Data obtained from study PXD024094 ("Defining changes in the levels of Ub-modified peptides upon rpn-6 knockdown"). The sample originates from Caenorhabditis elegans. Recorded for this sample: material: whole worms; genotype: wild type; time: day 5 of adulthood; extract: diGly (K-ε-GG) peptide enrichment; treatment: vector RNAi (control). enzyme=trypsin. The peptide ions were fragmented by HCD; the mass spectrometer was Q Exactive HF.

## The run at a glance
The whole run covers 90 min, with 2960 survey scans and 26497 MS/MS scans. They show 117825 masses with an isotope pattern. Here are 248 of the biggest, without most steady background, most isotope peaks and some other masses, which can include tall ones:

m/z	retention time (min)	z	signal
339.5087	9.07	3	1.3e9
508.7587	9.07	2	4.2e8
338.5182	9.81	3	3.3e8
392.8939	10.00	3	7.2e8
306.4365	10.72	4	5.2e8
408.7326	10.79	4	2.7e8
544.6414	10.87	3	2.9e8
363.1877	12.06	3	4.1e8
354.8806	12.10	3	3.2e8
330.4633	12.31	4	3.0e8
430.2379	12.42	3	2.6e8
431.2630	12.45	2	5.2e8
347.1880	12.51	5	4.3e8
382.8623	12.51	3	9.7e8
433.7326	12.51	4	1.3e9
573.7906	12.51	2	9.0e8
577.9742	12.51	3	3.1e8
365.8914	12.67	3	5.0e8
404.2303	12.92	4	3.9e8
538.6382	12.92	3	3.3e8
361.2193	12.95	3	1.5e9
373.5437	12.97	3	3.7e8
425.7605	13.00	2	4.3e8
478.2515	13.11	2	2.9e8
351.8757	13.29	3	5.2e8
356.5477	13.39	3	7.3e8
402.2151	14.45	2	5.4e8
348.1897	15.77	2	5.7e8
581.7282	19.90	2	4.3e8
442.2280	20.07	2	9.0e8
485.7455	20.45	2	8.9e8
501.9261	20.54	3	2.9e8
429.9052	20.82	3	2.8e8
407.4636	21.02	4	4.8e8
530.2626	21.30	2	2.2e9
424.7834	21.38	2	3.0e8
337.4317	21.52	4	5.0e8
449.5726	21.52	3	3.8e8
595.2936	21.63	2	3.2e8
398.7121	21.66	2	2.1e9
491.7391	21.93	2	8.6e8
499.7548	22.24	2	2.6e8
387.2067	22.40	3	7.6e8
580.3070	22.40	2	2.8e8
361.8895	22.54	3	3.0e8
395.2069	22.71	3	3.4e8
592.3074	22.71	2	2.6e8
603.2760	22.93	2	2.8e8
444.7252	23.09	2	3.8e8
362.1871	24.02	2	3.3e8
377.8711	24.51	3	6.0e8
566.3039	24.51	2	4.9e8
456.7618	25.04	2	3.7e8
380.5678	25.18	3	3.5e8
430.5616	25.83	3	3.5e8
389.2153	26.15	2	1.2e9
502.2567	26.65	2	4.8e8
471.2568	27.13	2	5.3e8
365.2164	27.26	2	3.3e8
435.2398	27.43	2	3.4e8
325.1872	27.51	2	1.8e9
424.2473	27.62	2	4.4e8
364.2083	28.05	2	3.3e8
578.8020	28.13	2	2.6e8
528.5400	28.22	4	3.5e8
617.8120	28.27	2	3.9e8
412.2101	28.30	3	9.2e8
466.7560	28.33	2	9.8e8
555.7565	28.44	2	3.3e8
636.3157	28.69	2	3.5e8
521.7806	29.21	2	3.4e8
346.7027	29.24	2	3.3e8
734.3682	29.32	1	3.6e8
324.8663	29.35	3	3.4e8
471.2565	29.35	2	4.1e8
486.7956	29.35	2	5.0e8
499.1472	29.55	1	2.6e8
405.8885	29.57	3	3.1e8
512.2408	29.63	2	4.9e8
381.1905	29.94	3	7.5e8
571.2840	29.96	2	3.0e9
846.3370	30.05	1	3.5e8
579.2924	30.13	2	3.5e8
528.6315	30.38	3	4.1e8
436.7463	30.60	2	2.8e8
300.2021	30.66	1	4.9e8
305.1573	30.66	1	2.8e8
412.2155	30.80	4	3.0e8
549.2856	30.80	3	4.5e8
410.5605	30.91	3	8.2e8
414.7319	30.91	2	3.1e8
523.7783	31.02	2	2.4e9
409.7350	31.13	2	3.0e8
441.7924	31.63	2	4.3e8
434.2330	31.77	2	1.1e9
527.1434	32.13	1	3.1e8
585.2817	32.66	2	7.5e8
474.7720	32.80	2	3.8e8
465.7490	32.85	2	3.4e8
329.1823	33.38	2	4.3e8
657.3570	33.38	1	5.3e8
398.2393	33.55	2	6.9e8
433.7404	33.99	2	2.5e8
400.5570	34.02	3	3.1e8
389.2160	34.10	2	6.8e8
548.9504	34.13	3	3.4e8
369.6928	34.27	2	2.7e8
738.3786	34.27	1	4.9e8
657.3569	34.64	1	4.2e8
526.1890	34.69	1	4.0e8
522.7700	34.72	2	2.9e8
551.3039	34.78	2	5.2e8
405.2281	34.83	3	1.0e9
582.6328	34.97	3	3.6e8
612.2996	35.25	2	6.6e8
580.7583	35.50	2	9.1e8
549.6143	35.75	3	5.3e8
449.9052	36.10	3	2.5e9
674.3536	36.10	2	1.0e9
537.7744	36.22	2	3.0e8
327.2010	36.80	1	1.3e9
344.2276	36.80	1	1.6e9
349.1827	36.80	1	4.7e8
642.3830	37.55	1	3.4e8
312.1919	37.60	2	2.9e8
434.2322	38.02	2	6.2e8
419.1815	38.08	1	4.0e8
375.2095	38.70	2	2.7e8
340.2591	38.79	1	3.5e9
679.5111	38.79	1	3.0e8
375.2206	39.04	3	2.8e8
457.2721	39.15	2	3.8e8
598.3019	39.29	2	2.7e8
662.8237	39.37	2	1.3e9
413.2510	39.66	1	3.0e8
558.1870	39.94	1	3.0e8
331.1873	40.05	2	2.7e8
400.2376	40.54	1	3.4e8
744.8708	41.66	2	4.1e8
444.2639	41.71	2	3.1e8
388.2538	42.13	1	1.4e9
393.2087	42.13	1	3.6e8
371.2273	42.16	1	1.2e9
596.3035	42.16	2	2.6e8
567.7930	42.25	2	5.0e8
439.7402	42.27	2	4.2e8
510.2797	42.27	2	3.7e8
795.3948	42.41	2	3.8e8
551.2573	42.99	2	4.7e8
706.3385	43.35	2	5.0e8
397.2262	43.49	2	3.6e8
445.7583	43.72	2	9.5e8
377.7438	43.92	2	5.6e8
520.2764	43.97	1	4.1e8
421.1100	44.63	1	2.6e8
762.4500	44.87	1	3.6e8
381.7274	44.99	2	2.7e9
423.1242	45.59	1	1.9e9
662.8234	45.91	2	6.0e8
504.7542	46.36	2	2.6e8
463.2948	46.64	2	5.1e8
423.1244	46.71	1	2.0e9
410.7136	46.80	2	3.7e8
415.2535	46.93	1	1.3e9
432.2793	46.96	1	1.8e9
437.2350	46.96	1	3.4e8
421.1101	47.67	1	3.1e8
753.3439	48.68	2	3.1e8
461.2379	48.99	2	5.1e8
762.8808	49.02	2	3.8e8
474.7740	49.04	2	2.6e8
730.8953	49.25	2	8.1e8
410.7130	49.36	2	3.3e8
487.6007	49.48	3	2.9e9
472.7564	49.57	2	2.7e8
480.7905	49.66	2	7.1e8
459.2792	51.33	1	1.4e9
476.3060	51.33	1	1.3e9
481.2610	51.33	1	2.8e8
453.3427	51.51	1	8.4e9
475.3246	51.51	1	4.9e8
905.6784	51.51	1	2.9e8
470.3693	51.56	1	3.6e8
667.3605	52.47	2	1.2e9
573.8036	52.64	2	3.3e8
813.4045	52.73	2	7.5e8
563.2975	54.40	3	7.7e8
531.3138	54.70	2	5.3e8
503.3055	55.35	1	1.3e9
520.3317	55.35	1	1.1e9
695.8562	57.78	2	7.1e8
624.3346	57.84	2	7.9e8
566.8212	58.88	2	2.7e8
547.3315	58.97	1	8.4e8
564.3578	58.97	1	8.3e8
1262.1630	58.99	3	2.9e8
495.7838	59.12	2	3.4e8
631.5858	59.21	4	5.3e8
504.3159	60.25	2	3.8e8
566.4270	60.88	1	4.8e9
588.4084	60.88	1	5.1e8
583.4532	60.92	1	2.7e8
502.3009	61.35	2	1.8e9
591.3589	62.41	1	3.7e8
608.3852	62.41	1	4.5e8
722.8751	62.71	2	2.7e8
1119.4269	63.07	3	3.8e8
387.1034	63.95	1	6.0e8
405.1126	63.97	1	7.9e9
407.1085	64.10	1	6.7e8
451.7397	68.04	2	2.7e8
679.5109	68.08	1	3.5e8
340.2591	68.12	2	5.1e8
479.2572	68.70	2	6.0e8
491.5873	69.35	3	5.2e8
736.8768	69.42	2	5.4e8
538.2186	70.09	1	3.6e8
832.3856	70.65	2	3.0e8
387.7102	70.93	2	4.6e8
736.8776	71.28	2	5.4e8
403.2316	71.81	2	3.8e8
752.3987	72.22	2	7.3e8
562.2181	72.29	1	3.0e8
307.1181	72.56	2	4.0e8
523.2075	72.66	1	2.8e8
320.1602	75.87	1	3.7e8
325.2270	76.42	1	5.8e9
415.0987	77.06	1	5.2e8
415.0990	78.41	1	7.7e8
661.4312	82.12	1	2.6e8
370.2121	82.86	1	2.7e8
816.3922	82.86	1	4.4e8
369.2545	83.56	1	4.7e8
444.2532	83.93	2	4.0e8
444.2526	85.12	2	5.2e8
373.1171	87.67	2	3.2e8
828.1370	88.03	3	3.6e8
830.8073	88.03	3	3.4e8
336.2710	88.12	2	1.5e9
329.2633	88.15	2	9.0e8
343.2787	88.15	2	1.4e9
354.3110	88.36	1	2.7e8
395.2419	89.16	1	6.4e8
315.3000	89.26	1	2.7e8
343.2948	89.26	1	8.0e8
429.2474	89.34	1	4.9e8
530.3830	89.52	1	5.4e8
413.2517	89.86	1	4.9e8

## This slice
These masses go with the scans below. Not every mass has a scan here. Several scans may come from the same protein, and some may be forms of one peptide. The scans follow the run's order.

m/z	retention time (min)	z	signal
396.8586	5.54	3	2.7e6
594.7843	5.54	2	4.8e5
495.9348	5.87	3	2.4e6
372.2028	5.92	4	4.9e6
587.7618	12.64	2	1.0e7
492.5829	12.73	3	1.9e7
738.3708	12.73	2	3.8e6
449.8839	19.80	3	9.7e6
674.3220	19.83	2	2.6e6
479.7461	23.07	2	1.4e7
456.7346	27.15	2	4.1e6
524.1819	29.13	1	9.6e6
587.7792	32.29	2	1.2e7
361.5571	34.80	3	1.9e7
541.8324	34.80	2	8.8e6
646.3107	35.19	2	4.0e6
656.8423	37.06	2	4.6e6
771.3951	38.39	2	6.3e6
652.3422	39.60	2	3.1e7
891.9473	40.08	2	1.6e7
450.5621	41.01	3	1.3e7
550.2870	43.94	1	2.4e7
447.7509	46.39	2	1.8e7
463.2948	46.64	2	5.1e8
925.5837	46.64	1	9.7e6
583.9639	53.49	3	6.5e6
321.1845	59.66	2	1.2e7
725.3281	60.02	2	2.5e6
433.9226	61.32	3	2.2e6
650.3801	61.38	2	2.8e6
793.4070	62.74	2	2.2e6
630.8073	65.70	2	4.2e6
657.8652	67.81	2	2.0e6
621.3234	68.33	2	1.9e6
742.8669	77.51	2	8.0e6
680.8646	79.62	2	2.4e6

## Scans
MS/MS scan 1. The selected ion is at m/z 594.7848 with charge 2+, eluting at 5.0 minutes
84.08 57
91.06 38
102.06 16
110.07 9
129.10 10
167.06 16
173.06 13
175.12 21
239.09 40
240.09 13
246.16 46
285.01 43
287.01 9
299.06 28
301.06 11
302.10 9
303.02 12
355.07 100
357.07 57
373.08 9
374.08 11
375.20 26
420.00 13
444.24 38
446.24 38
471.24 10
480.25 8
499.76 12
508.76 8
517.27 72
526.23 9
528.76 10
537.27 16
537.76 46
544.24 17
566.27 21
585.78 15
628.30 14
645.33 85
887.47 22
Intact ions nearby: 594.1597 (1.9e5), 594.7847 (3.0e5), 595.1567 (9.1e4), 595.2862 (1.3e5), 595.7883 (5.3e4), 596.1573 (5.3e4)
Peptide: DGEK[+114.0429]QAAEAR
Confidence: high, 99%
Runners-up: none found
Interpreted peaks:
102.06  immonium E
173.06  b2
175.12  y1
246.16  y2
302.10  b3
375.20  y3
444.24  y7++
446.24  y4
499.76  y8-H2O++
508.76  y8++
517.27  y5
526.23  b4-H2O
528.76  y9-NH3++
537.27  y9++
544.24  b4
585.78  p-H2O++
628.30  y6-NH3
645.33  y6
887.47  y7

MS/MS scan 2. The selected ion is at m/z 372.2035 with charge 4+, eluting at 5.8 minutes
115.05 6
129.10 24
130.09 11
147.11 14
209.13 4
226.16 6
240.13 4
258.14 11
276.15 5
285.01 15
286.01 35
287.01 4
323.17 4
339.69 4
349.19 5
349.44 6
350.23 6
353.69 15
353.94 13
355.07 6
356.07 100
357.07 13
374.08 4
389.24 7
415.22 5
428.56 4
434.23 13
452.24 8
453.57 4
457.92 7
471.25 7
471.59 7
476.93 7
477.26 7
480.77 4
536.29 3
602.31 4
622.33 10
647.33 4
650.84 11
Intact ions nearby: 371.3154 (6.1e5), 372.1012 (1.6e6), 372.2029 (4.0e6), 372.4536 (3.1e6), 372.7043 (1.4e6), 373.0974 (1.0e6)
Peptide: KPNEKK[+114.0429]EELEK
Confidence: low, 45%
Runners-up: KPNEK[+114.0429]KEELEK (low, 40%); K[+114.0429]PNEKKEELEK (very low, 10%)
The peaks do not settle the modification site.
Interpreted peaks, assuming the first:
129.10  y1-H2O
130.09  y1-NH3
147.11  y1
209.13  b2-NH3
226.16  b2
258.14  y2-H2O
276.15  y2
323.17  b3-NH3
389.24  y3
647.33  y5

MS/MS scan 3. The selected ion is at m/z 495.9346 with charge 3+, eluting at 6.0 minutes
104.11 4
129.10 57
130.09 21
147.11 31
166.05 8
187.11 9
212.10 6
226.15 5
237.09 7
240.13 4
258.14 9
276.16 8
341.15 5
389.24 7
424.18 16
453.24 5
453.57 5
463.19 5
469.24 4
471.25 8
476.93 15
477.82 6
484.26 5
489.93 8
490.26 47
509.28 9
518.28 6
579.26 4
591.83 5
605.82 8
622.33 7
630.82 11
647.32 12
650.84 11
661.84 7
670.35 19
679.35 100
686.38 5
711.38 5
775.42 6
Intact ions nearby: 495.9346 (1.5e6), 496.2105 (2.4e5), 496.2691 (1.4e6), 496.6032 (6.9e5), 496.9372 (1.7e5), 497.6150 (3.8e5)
Peptide: KPNEK[+114.0429]KEELEK
Confidence: high, 98%
Runners-up: none found
Interpreted peaks:
129.10  y1-H2O
130.09  y1-NH3
147.11  y1
212.10  int. PN
226.15  b2
258.14  y2-H2O
276.16  y2
341.15  int. PNE
389.24  y3
453.24  y10+++
453.57  y10+++ isotope
469.24  b4
489.93  p-H2O+++
490.26  p-NH3+++
509.28  y7++
518.28  y4
605.82  b9++
630.82  y9++
647.32  y5
661.84  b10-NH3++
670.35  b10++
679.35  y10++
711.38  b5
775.42  y6

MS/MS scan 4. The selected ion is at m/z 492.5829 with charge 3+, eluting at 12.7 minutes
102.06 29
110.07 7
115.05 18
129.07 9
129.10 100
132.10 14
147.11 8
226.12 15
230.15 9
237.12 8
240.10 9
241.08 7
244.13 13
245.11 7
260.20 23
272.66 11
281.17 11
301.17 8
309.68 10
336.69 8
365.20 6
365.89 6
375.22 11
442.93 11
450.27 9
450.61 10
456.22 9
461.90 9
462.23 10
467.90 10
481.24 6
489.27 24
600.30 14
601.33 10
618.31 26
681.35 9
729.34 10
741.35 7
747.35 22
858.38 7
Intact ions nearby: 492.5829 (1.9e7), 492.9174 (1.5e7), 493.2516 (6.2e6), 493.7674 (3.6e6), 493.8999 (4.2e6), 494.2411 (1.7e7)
Peptide: KTK[+114.0429]EQEENDKL
Confidence: high, 98%
Runners-up: none found
Interpreted peaks:
102.06  immonium E
132.10  y1
230.15  b2
260.20  y2
301.17  b4++
365.20  b5++
375.22  y3
489.27  y4
600.30  y5-H2O
601.33  b4
618.31  y5
729.34  y6-H2O
747.35  y6
858.38  y7-NH3

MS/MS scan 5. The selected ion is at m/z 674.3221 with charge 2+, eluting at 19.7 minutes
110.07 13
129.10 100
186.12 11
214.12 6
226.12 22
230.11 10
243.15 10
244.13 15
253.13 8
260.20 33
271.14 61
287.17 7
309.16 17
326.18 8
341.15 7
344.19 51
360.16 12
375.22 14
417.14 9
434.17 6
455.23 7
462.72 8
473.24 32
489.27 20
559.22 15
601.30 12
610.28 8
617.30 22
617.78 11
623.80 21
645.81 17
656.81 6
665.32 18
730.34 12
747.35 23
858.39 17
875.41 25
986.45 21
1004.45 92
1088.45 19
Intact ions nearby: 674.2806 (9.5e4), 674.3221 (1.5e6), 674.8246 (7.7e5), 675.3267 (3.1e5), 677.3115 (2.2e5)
Relative to scan 4, the neutral mass is about 128.10 Da lighter. The peaks in common include that scan's y2, y3, y4 and y6. Moved by the same mass: scan 4's b4 to 473.24 (b3 here).
Peptide: TK[+114.0429]EQEENDKL
Confidence: high, 99%
Runners-up: none found
Interpreted peaks:
244.13  int. DK
260.20  y2
326.18  b2-H2O
344.19  b2
375.22  y3
455.23  b3-H2O
473.24  b3
489.27  y4
601.30  b4
623.80  y9++
665.32  p-H2O++
730.34  b5
747.35  y6
858.39  y7-NH3
875.41  y7
986.45  y8-H2O
1004.45  y8
1088.45  b8

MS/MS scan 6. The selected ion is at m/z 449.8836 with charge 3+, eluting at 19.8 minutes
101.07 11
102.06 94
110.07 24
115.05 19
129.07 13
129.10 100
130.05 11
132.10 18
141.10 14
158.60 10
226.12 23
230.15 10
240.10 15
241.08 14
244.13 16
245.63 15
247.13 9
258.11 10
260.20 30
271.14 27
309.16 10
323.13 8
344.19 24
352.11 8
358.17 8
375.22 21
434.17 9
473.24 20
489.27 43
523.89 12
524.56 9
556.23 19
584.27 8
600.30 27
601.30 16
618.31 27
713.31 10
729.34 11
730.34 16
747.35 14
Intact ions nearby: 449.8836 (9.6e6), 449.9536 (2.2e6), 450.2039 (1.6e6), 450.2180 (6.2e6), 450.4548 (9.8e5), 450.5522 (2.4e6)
The same neutral mass as scan 5, in a different charge state and at about the same time. Shared peaks include scan 5's b2, b3, b4, b5, y2, y3, y4 and y6.
Peptide: TK[+114.0429]EQEENDKL
Confidence: high, 99%
Runners-up: none found
Interpreted peaks:
101.07  immonium Q
102.06  immonium E
132.10  y1
260.20  y2
344.19  b2
358.17  int. NDK
375.22  y3
473.24  b3
489.27  y4
584.27  b4-NH3
600.30  y5-H2O
601.30  b4
618.31  y5
713.31  b5-NH3
729.34  y6-H2O
730.34  b5
747.35  y6

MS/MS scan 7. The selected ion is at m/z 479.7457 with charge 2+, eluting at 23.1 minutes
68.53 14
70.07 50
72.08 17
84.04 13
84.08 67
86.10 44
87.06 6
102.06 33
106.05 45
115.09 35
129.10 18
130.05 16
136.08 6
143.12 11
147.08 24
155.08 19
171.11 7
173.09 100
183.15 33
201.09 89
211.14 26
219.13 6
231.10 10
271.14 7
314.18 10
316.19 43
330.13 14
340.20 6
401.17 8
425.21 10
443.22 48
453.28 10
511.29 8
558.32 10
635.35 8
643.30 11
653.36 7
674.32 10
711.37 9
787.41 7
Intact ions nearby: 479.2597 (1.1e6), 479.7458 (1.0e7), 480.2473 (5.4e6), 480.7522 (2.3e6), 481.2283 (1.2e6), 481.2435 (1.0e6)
Peptide: AEEAK[+114.0429]PIS
Confidence: high, 99%
Runners-up: none found
Interpreted peaks:
70.07  immonium P
84.04  immonium E-H2O
86.10  immonium L/I
102.06  immonium E
106.05  y1
173.09  a2
183.15  int. PI-CO
201.09  b2
211.14  int. PI
219.13  y2
314.18  int. AK[+114.0429]
316.19  y3
330.13  b3
340.20  int. K[+114.0429]P
401.17  b4
425.21  int. EAK[+114.0429]-H2O
443.22  int. EAK[+114.0429]
453.28  int. K[+114.0429]PI
558.32  y4
643.30  b5

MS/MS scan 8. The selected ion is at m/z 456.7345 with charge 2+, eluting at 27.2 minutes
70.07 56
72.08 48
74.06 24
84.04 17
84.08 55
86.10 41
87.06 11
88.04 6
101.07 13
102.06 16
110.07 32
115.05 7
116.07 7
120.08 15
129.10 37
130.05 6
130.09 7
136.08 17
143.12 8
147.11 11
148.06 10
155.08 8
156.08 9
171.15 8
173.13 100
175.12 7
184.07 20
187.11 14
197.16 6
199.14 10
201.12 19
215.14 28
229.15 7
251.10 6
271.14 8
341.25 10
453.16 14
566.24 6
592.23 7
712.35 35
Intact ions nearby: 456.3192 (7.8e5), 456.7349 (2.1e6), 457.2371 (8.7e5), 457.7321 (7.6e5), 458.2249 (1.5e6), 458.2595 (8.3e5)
Peptide: TVC[+125.0477]SHIK
Confidence: very low, 30%
Runners-up: another sequence or form (medium, 70%)
Interpreted peaks:
72.08  immonium V
74.06  a1
84.08  immonium K-NH3
86.10  immonium L/I
110.07  immonium H
129.10  y1-H2O
130.09  y1-NH3
147.11  y1
173.13  a2
201.12  b2
453.16  int. C[+125.0477]SH
566.24  int. C[+125.0477]SHI
712.35  y5

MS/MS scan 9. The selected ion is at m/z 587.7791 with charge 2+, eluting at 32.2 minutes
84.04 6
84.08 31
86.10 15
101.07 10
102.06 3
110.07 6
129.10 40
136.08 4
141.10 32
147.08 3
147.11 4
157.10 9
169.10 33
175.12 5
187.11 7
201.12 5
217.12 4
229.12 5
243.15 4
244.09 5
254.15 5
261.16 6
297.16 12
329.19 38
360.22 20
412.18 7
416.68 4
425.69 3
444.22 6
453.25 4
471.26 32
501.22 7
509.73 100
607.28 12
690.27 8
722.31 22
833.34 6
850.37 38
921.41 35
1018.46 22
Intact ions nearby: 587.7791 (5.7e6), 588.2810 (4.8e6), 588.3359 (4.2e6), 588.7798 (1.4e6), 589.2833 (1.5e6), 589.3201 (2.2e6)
Peptide: GVPAQDYDGPR
Confidence: high, 99%
Runners-up: none found
Interpreted peaks:
84.04  immonium Q-NH3
101.07  immonium Q
129.10  a2
136.08  immonium Y
141.10  int. PA-CO
157.10  b2
169.10  int. PA
175.12  y1
244.09  int. QD
254.15  b3
297.16  int. PAQ
329.19  y3
412.18  int. PAQD
416.68  y7-H2O++
425.69  y7++
444.22  y4
453.25  b5
501.22  y9-NH3++
509.73  y9++
607.28  y5
690.27  int. PAQDYD
722.31  y6
833.34  y7-NH3
850.37  y7
921.41  y8
1018.46  y9

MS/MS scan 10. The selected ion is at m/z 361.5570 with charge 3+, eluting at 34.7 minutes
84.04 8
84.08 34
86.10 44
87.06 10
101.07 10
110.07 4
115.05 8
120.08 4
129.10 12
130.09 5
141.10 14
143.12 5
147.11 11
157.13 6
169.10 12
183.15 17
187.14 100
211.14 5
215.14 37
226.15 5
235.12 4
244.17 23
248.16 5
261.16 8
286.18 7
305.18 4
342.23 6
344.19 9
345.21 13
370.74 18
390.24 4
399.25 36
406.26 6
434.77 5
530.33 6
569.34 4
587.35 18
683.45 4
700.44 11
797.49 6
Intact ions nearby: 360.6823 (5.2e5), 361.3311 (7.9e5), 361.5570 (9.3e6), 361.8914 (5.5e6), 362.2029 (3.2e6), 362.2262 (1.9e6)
Peptide: TLAPIK[+114.0429]TPK
Confidence: high, 99%
Runners-up: none found
Interpreted peaks:
84.08  immonium K-NH3
86.10  immonium L/I
129.10  y1-H2O
130.09  y1-NH3
141.10  int. AP-CO
147.11  y1
169.10  int. AP
183.15  int. PI-CO
187.14  a2
211.14  int. PI
215.14  b2
226.15  y2-H2O
244.17  y2
286.18  b3
344.19  int. K[+114.0429]T
345.21  y3
390.24  y6-H2O++
399.25  y6++
434.77  y7++
569.34  y4-H2O
587.35  y4
700.44  y5
797.49  y6

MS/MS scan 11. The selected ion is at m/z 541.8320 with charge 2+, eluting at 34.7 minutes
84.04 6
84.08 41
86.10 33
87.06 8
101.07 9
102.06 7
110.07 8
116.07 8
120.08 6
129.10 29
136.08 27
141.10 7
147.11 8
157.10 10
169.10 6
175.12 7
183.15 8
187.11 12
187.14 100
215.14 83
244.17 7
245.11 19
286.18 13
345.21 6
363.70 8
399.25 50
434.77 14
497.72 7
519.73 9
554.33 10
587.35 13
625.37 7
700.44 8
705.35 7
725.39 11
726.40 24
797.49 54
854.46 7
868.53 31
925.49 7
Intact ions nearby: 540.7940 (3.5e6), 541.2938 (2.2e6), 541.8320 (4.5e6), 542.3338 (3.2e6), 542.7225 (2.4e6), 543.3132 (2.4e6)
Same neutral mass as scan 10, in a different charge state and at about the same time. Recurring here: that scan's y1, y2, y3, y4, y5, y6, y6++ and y7++.
Peptide: TLAPIK[+114.0429]TPK
Confidence: high, 99%
Runners-up: none found
Interpreted peaks:
84.08  immonium K-NH3
86.10  immonium L/I
129.10  y1-H2O
141.10  int. AP-CO
147.11  y1
169.10  int. AP
187.14  a2
215.14  b2
244.17  y2
286.18  b3
345.21  y3
399.25  y6++
434.77  y7++
554.33  int. PIK[+114.0429]T
587.35  y4
700.44  y5
797.49  y6
868.53  y7

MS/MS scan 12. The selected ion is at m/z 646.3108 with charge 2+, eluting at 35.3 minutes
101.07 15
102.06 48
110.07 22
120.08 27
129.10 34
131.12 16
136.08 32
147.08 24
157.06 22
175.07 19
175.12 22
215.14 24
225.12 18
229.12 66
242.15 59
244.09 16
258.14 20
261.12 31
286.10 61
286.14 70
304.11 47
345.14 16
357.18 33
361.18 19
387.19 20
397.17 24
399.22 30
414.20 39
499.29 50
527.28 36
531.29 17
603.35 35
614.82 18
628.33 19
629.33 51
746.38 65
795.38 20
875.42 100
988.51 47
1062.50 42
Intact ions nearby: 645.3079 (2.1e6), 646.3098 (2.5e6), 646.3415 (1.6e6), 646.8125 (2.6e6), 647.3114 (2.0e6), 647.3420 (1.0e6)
Peptide: SSEIETNGLGER
Confidence: high, 99%
Runners-up: none found
Interpreted peaks:
102.06  immonium E
147.08  a2
157.06  b2-H2O
175.07  b2
175.12  y1
286.10  b3-H2O
304.11  b3
345.14  int. ETN
357.18  int. GLGE
361.18  y3
531.29  y5
746.38  y7
875.42  y8
988.51  y9

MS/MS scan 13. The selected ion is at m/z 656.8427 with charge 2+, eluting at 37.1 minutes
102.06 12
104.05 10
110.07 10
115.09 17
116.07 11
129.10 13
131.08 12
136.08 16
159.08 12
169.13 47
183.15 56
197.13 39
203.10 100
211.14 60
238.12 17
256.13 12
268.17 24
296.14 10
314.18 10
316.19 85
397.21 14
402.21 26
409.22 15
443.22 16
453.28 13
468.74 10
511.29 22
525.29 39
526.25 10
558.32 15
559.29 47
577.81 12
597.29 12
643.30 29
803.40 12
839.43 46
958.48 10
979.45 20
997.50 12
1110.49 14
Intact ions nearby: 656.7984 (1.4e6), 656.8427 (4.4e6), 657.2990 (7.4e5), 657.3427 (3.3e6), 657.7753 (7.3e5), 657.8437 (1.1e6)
Against scan 7, this peptide measures about 354.19 Da heavier. Recurring here: that scan's y3 and y4. Moved by the same mass: scan 7's b5 to 997.50 (b9 here).
Peptide: GTPVAEEAK[+114.0429]PIS
Confidence: medium, 75%
Runners-up: another sequence or form (very low, 25%)
Interpreted peaks:
102.06  immonium E
131.08  a2
159.08  b2
238.12  b3-H2O
256.13  b3
316.19  y3
558.32  y4
577.81  y10++
958.48  y8
997.50  b9

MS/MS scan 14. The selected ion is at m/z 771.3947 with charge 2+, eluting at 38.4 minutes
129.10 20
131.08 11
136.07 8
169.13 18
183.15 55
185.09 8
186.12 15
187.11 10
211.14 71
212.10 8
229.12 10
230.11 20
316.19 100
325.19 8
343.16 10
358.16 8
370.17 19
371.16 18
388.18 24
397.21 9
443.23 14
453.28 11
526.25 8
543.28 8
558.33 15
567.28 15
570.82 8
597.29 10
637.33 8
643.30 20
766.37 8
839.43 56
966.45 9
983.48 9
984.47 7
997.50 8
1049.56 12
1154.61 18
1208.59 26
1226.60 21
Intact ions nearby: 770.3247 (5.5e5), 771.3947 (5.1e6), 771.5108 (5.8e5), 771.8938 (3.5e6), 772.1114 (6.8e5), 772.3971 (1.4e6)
Against scan 7, the neutral mass is about 583.30 Da heavier. The peaks in common include scan 7's y3 and y4. Moved by the same mass: that scan's b4 to 984.47 (b10 here), b5 to 1226.60 (b11 here).
Peptide: QTGTPVAEEAK[+114.0429]PIS
Confidence: fairly high, 90%
Runners-up: none found
Interpreted peaks:
183.15  int. PI-CO
211.14  int. PI
212.10  b2-H2O
230.11  b2
316.19  y3
370.17  b4-H2O
371.16  b4-NH3
388.18  b4
397.21  int. PVAE
443.23  int. EAK[+114.0429]
453.28  int. K[+114.0429]PI
526.25  int. PVAEE
558.33  y4
567.28  b6-NH3
597.29  int. PVAEEA
637.33  b7-H2O
766.37  b8-H2O
966.45  b10-H2O
984.47  b10
1154.61  y10
1208.59  b11-H2O
1226.60  b11

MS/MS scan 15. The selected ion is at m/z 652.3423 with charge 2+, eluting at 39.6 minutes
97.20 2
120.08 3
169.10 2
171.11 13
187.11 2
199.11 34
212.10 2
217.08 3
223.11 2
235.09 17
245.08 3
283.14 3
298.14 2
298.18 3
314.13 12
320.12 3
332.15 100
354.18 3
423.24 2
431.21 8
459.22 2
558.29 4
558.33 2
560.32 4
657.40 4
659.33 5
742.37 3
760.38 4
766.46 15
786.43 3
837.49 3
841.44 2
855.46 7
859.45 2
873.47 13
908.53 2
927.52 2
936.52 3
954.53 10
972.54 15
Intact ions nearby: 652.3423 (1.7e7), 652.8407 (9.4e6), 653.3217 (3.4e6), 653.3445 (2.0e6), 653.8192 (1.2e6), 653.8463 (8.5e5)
Peptide: VSEK[+114.0429]TTIVPTD
Confidence: high, 99%
Runners-up: none found
Interpreted peaks:
169.10  b2-H2O
171.11  int. PT-CO
187.11  b2
199.11  int. PT
217.08  y2-H2O
235.09  y2
298.14  b3-H2O
298.18  int. VPT
314.13  y3-H2O
332.15  y3
431.21  y4
459.22  int. SEK[+114.0429]
558.29  b4
558.33  int. K[+114.0429]TTI
659.33  b5
742.37  b6-H2O
760.38  b6
855.46  b7-H2O
873.47  b7
954.53  b8-H2O
972.54  b8

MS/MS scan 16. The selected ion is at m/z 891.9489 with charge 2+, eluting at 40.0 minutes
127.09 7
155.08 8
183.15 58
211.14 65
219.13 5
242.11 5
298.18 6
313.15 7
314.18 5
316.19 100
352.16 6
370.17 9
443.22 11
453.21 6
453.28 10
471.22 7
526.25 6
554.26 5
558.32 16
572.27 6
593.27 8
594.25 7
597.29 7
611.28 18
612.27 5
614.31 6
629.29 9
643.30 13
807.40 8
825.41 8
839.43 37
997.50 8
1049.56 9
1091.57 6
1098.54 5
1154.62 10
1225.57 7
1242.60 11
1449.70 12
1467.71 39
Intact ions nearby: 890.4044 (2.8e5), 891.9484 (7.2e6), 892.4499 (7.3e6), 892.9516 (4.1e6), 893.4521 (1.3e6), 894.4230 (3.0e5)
Relative to scan 14, this peptide measures about 241.11 Da heavier. Shared peaks include that scan's y3 and y4. Moved by the same mass: that scan's b2 to 471.22 (b5 here), b4 to 629.29 (b7 here), b10 to 1225.57 (b13 here), b11 to 1467.71 (b14 here).
Peptide: GPSQTGTPVAEEAK[+114.0429]PIS
Confidence: fairly high, 95%
Runners-up: none found
Interpreted peaks:
127.09  a2
155.08  b2
183.15  int. PI-CO
211.14  int. PI
219.13  y2
242.11  b3
298.18  y3-H2O
313.15  int. PSQ
314.18  int. AK[+114.0429]
316.19  y3
352.16  b4-H2O
370.17  b4
443.22  a5
453.21  b5-H2O
453.28  int. K[+114.0429]PI
471.22  b5
526.25  int. PVAEE
558.32  y4
572.27  int. EEAK[+114.0429]
597.29  int. PVAEEA
611.28  b7-H2O
612.27  b7-NH3
629.29  b7
807.40  b9-H2O
825.41  b9
839.43  b16++
1225.57  b13
1449.70  b14-H2O
1467.71  b14

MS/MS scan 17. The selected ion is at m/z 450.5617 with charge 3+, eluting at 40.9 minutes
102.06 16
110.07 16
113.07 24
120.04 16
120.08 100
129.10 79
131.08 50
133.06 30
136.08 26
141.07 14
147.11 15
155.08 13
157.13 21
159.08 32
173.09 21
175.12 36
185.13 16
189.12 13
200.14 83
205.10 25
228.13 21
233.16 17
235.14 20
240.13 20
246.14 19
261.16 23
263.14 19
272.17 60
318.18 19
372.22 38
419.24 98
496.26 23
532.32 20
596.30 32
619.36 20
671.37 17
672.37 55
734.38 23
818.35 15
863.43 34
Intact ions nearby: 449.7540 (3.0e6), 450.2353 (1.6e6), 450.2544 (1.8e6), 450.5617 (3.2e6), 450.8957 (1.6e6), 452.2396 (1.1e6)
Peptide: GTAEKEDSIFPR
Confidence: high, 99%
Runners-up: none found
Interpreted peaks:
102.06  immonium E
120.08  immonium F
131.08  a2
141.07  b2-H2O
155.08  int. TA-H2O
159.08  b2
173.09  int. TA
175.12  y1
272.17  y2
419.24  y3
496.26  y8++
532.32  y4
596.30  y10++
619.36  y5
734.38  y6
818.35  b8
863.43  y7

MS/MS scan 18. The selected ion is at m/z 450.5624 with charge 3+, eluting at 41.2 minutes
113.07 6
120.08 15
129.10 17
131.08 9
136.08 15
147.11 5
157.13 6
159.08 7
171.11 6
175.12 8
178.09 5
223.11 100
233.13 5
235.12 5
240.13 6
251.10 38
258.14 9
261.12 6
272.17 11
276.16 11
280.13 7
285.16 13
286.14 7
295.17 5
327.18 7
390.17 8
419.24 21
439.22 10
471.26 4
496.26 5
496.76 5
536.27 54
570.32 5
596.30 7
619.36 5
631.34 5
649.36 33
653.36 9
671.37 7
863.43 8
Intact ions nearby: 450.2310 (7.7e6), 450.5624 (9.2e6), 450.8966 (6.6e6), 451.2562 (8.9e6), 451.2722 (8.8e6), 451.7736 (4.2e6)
Same precursor as scan 17 and at about the same time. Shared peaks include that scan's b2, y1, y2, y3, y5, y7, y8++ and y10++.
Peptide: GTAEKEDSIFPR
Confidence: high, 99%
Runners-up: none found
Interpreted peaks:
120.08  immonium F
131.08  a2
159.08  b2
175.12  y1
272.17  y2
419.24  y3
496.26  y8++
496.76  y8++ isotope
596.30  y10++
619.36  y5
863.43  y7

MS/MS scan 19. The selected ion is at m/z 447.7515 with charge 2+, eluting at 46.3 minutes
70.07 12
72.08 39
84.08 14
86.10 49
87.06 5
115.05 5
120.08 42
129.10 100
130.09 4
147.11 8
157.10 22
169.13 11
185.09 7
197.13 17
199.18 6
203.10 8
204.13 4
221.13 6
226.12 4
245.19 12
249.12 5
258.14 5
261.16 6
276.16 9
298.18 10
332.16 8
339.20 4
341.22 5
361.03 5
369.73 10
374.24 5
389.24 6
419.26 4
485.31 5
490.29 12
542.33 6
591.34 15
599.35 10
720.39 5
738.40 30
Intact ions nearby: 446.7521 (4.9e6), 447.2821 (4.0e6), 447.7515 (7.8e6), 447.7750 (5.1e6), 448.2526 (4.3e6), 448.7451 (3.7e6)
Peptide: no peptide assigned

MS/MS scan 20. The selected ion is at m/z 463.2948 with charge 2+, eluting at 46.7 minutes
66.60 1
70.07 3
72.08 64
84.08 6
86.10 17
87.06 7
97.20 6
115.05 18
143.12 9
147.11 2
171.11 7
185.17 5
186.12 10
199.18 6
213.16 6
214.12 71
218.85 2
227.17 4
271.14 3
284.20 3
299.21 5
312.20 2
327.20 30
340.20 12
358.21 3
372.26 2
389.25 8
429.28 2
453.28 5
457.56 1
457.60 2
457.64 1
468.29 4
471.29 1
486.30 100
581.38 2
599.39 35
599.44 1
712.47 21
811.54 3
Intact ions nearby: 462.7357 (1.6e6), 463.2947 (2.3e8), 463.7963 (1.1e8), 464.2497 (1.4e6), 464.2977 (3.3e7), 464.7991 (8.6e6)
Peptide: GGVIIPK[+114.0429]K
Confidence: fairly high, 95%
Runners-up: none found
Interpreted peaks:
70.07  immonium P
72.08  immonium V
84.08  immonium K-NH3
86.10  immonium L/I
87.06  a2
115.05  b2
147.11  y1
185.17  int. VI-CO
186.12  a3
199.18  int. II-CO
213.16  int. VI
214.12  b3
227.17  int. II
299.21  a4
312.20  int. PK[+114.0429]-CO
327.20  b4
340.20  int. PK[+114.0429]
389.25  y2
453.28  int. IPK[+114.0429]
468.29  y3-H2O
486.30  y3
581.38  y4-H2O
599.39  y4
712.47  y5
811.54  y6

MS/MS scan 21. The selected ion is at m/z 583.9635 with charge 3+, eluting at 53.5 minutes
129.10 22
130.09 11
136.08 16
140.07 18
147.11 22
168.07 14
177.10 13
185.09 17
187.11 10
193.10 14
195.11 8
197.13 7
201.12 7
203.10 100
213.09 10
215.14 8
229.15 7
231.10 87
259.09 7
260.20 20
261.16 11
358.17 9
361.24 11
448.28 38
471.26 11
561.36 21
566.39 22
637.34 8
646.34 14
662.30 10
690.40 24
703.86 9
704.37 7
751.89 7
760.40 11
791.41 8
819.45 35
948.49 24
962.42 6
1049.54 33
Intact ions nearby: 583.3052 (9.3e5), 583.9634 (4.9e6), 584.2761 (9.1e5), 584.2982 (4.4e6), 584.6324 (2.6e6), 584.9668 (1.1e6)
Peptide: TELDK[+114.0429]TEEEISTLK
Confidence: high, 99%
Runners-up: none found
Interpreted peaks:
129.10  y1-H2O
130.09  y1-NH3
147.11  y1
197.13  int. TL-H2O
201.12  int. IS
203.10  a2
213.09  b2-H2O
215.14  int. TL
231.10  b2
259.09  int. EE
260.20  y2
358.17  int. DK[+114.0429]
361.24  y3
448.28  y4
471.26  int. LDK[+114.0429]
561.36  y5
637.34  y10-H2O++
646.34  y10++
690.40  y6
703.86  y11++
760.40  y12++
819.45  y7
948.49  y8
1049.54  y9

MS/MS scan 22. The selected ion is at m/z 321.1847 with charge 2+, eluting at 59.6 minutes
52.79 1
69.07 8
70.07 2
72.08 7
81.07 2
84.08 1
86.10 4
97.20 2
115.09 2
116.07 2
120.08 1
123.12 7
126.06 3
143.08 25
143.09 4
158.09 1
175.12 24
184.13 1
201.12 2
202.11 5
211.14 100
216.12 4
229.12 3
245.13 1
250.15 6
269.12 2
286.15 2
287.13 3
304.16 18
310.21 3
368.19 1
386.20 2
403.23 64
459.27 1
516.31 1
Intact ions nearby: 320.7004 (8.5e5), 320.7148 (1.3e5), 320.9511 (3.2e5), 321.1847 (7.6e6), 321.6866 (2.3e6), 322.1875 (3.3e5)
Peptide: unknown

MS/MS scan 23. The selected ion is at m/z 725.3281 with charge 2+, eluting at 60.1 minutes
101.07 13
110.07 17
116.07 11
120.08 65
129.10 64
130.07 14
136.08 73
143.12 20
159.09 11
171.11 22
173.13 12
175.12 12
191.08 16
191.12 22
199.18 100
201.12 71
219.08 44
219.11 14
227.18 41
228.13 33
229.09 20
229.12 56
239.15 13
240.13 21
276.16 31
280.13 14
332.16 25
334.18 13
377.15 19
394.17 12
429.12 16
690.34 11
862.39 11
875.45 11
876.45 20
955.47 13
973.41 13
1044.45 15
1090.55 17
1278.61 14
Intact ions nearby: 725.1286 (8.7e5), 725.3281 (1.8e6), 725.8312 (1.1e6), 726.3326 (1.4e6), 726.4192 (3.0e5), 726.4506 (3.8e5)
Peptide: DLIDMGDGK[+114.0429]SLGD
Confidence: low, 50%
Runners-up: another sequence or form (low, 50%)
Interpreted peaks:
201.12  a2
229.12  b2
690.34  y6
862.39  y8

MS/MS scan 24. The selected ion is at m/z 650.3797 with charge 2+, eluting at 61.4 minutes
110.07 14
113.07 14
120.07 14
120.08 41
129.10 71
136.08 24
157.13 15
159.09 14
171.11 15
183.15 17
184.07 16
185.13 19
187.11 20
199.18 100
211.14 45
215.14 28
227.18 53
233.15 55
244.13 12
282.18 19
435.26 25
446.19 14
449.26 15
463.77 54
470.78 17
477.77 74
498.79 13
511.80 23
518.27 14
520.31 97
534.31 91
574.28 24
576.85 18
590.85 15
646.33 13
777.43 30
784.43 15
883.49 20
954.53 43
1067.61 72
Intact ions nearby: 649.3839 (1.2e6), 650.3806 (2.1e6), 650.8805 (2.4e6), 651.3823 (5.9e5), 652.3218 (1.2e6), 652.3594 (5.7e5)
Peptide: KDSDKPIVAILT
Confidence: high, 99%
Runners-up: none found
Interpreted peaks:
120.07  y1
157.13  int. AI-CO
171.11  int. VA
183.15  int. PI-CO
185.13  int. AI
199.18  int. IL-CO
211.14  int. PI
215.14  y2-H2O
227.18  int. IL
233.15  y2
244.13  b2
446.19  b4
477.77  b9++
520.31  y10-NH3++
534.31  b10++
574.28  b5
590.85  b11++
784.43  b7
883.49  b8
954.53  b9
1067.61  b10

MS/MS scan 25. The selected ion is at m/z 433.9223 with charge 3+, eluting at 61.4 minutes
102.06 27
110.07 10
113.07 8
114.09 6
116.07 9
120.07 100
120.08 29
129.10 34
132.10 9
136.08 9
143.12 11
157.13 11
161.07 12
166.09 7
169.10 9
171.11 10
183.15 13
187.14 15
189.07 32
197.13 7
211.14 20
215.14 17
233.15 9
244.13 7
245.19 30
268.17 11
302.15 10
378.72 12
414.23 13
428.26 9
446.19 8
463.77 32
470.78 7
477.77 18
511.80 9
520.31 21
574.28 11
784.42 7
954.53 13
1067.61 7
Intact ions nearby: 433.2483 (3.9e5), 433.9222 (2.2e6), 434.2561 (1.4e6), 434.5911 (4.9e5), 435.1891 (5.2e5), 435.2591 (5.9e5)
Same neutral mass as scan 24, in a different charge state and at about the same time. Shared peaks include scan 24's b4, b5, b7, b9, b9++, b10, y1 and y2.
Peptide: KDSDKPIVAILT
Confidence: high, 99%
Runners-up: none found
Interpreted peaks:
102.06  y1-H2O
120.07  y1
166.09  b3++
215.14  y2-H2O
233.15  y2
244.13  b2
446.19  b4
477.77  b9++
574.28  b5
784.42  b7
954.53  b9
1067.61  b10

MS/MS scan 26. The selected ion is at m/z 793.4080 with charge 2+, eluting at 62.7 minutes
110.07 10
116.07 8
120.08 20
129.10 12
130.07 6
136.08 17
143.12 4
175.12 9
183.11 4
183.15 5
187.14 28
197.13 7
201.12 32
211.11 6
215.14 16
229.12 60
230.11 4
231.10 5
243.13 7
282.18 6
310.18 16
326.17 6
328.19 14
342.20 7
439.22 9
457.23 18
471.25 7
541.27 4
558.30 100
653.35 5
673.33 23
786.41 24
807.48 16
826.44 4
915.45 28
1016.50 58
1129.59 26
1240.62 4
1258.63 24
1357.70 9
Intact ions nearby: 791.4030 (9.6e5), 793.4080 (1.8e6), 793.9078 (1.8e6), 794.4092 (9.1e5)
Peptide: EVVELTELDPQASR
Confidence: high, 99%
Runners-up: none found
Interpreted peaks:
175.12  y1
187.14  int. LT-CO
197.13  int. LT-H2O
201.12  a2
211.11  b2-H2O
215.14  int. LT
229.12  b2
231.10  int. TE
243.13  int. EL
310.18  b3-H2O
326.17  int. LDP
328.19  b3
342.20  int. VEL
439.22  b4-H2O
457.23  b4
541.27  y5-NH3
558.30  y5
653.35  b6-H2O
673.33  y6
786.41  y7
915.45  y8
1016.50  y9
1129.59  y10
1240.62  y11-H2O
1258.63  y11
1357.70  y12

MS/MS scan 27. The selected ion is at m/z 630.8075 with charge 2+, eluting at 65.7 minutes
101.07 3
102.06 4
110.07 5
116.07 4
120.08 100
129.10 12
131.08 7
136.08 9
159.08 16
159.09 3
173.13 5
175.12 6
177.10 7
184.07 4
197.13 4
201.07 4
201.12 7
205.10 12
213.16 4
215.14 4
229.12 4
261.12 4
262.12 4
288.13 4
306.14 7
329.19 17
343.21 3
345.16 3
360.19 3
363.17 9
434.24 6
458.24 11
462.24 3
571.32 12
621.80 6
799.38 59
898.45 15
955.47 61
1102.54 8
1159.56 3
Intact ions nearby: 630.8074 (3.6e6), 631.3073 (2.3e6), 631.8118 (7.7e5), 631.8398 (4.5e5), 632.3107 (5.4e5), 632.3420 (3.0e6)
Peptide: TGFGVC[+125.0477]IEGPR
Confidence: high, 99%
Runners-up: none found
Interpreted peaks:
102.06  immonium E
120.08  immonium F
131.08  a2
159.08  b2
175.12  y1
177.10  int. GF-CO
205.10  int. GF
262.12  int. GFG
288.13  b3-H2O
306.14  b3
329.19  y3
345.16  b4-H2O
363.17  b4
434.24  a5
458.24  y4
462.24  b5
571.32  y5
621.80  p-H2O++
799.38  y6
898.45  y7
955.47  y8
1102.54  y9
1159.56  y10

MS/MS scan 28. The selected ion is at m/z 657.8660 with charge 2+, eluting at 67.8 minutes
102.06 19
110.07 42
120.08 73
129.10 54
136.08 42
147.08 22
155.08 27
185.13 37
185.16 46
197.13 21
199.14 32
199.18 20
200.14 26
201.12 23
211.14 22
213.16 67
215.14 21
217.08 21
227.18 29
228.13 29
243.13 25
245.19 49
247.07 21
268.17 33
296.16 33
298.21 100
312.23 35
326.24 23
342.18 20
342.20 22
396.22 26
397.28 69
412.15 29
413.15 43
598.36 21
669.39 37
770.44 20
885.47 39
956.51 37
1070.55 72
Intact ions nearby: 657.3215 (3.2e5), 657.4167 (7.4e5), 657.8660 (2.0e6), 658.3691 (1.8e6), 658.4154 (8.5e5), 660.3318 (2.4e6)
Peptide: K[+114.0429]IELATDANLL
Confidence: high, 99%
Runners-up: none found
Interpreted peaks:
102.06  immonium E
227.18  y2-H2O
245.19  y2
342.20  y3-NH3
598.36  b4
669.39  b5
770.44  b6
885.47  b7
956.51  b8
1070.55  b9

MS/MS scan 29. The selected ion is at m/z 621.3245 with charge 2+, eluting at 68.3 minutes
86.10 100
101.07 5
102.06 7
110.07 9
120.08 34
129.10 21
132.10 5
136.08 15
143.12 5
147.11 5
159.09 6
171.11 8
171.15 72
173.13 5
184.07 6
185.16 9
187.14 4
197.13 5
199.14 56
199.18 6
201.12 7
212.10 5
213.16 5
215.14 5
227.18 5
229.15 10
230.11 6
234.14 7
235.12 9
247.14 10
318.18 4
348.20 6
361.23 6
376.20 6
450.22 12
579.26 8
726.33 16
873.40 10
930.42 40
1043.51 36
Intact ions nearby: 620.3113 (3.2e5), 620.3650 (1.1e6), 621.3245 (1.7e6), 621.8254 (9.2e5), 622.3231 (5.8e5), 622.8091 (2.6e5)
Peptide: VVIGFFESESK
Confidence: high, 99%
Runners-up: none found
Interpreted peaks:
86.10  immonium L/I
102.06  immonium E
120.08  immonium F
129.10  y1-H2O
143.12  int. IG-CO
147.11  y1
171.11  int. IG
171.15  a2
185.16  int. VI-CO
199.14  b2
213.16  int. VI
234.14  y2
318.18  int. IGF
450.22  y4
579.26  y5
726.33  y6
873.40  y7
930.42  y8
1043.51  y9

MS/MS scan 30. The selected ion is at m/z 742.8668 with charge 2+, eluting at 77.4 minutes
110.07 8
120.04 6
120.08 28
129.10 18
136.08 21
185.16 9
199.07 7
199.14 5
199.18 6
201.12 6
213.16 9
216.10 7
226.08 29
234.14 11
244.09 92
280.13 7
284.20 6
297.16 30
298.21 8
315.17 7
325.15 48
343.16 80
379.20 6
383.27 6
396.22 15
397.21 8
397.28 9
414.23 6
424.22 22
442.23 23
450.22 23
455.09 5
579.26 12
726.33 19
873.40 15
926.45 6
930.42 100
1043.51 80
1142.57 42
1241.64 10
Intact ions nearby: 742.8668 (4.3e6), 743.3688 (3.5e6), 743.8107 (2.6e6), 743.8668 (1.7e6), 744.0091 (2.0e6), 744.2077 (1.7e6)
Relative to scan 29, this peptide measures about 243.08 Da heavier. The peaks in common include scan 29's y2, y4, y5, y6, y7, y8 and y9. Shifted by that mass: scan 29's b2 to 442.23 (b4 here).
Peptide: ENVVIGFFESESK
Confidence: high, 99%
Runners-up: none found
Interpreted peaks:
120.08  immonium F
129.10  y1-H2O
185.16  int. VI-CO
199.14  int. VV
213.16  int. VI
216.10  a2
226.08  b2-H2O
234.14  y2
244.09  b2
315.17  a3
325.15  b3-H2O
343.16  b3
414.23  a4
424.22  b4-H2O
442.23  b4
450.22  y4
579.26  y5
726.33  y6
873.40  y7
930.42  y8
1043.51  y9
1142.57  y10
1241.64  y11

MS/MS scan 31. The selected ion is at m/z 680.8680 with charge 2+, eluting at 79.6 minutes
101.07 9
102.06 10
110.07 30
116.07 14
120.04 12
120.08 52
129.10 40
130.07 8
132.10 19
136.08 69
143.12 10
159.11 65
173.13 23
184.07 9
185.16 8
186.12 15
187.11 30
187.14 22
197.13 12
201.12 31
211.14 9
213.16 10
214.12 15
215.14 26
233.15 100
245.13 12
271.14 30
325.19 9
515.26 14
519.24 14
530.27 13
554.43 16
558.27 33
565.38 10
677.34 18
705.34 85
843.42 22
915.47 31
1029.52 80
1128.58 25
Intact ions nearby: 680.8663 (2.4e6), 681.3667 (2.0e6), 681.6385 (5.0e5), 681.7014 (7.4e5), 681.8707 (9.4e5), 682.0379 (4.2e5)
Peptide: SVYAHFPINVTL
Confidence: high, 99%
Runners-up: none found
Interpreted peaks:
110.07  immonium H
120.08  immonium F
132.10  y1
136.08  immonium Y
159.11  a2
173.13  int. VT-CO
186.12  int. NV-CO
187.11  b2
201.12  int. VT
211.14  int. PI
214.12  int. NV
215.14  y2-H2O
233.15  y2
245.13  int. FP
325.19  int. PIN
515.26  b9++
519.24  int. YAHF
530.27  a5
558.27  b5
677.34  a6
705.34  b6
915.47  b8
1029.52  b9
1128.58  b10

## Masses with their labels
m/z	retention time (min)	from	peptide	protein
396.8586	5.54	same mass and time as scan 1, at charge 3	DGEK[+114.0429]QAAEAR	tmyb-1
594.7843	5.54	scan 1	DGEK[+114.0429]QAAEAR	tmyb-1
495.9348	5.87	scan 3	KPNEK[+114.0429]KEELEK	F13E6.1
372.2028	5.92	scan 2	KPNEKK[+114.0429]EELEK (site uncertain)	F13E6.1
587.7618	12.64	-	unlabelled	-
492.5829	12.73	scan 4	KTK[+114.0429]EQEENDKL	tmyb-1
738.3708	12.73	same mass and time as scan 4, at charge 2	KTK[+114.0429]EQEENDKL	tmyb-1
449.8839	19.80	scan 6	TK[+114.0429]EQEENDKL	tmyb-1
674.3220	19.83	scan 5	TK[+114.0429]EQEENDKL	tmyb-1
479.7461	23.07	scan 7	AEEAK[+114.0429]PIS	F13E6.1
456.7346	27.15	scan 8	TVC[+125.0477]SHIK (only a guess)	rpl-9, if the peptide is right
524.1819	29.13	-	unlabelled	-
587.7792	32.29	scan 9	GVPAQDYDGPR	pdi-3
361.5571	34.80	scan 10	TLAPIK[+114.0429]TPK	tmyb-1
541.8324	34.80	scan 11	TLAPIK[+114.0429]TPK	tmyb-1
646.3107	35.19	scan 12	SSEIETNGLGER	pdi-3
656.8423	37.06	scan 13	GTPVAEEAK[+114.0429]PIS (uncertain)	F13E6.1, if the peptide is right
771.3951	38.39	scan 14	QTGTPVAEEAK[+114.0429]PIS	F13E6.1
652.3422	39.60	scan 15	VSEK[+114.0429]TTIVPTD	rpl-9
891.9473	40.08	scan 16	GPSQTGTPVAEEAK[+114.0429]PIS	F13E6.1
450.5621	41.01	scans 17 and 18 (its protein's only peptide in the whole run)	GTAEKEDSIFPR	inx-2 (rests on one peptide)
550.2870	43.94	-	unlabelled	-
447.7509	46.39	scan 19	unlabelled	-
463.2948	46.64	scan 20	GGVIIPK[+114.0429]K	cht-1
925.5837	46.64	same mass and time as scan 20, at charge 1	GGVIIPK[+114.0429]K	cht-1
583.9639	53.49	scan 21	TELDK[+114.0429]TEEEISTLK	F13E6.1
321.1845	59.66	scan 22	unlabelled	-
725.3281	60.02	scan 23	DLIDMGDGK[+114.0429]SLGD (uncertain)	tmyb-1, if the peptide is right
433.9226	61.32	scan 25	KDSDKPIVAILT	pdi-3
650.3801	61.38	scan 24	KDSDKPIVAILT	pdi-3
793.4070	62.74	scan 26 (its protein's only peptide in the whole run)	EVVELTELDPQASR	dnj-12 (rests on one peptide)
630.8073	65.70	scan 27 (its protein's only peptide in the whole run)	TGFGVC[+125.0477]IEGPR	B0228.7 (rests on one peptide)
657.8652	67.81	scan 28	K[+114.0429]IELATDANLL	tmyb-1
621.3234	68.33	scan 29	VVIGFFESESK	pdi-3
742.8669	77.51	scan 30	ENVVIGFFESESK	pdi-3
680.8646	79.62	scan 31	SVYAHFPINVTL	rpl-9

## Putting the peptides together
- Scans 1, 4, 5, 6, 10, 11 and 28: 5 peptides of TOM1-like protein 2 (tmyb-1, Q95QX5). These scans cover residues 42-52, 186-194, 340-349 and 427-437 of its 437 residues. Scan 23 may belong here too.
- Scans 2, 3, 7, 14, 16 and 21: 5 peptides of Uncharacterized protein F13E6.1 (F13E6.1, P55326). These scans cover residues 7-17, 66-79 and 179-195 of its 195 residues. Scan 13 may belong here too.
- Scans 9, 12, 24, 25, 29 and 30: 5 peptides of Protein disulfide-isomerase (pdi-3, G5ED07). These scans cover residues 104-114, 148-160 and 297-320 of its 488 residues.
- Scans 15 and 31: 2 peptides of Large ribosomal subunit protein uL6 (rpl-9, Q95Y90). These scans cover residues 92-103 and 179-189 of its 189 residues. Scan 8 may belong here too.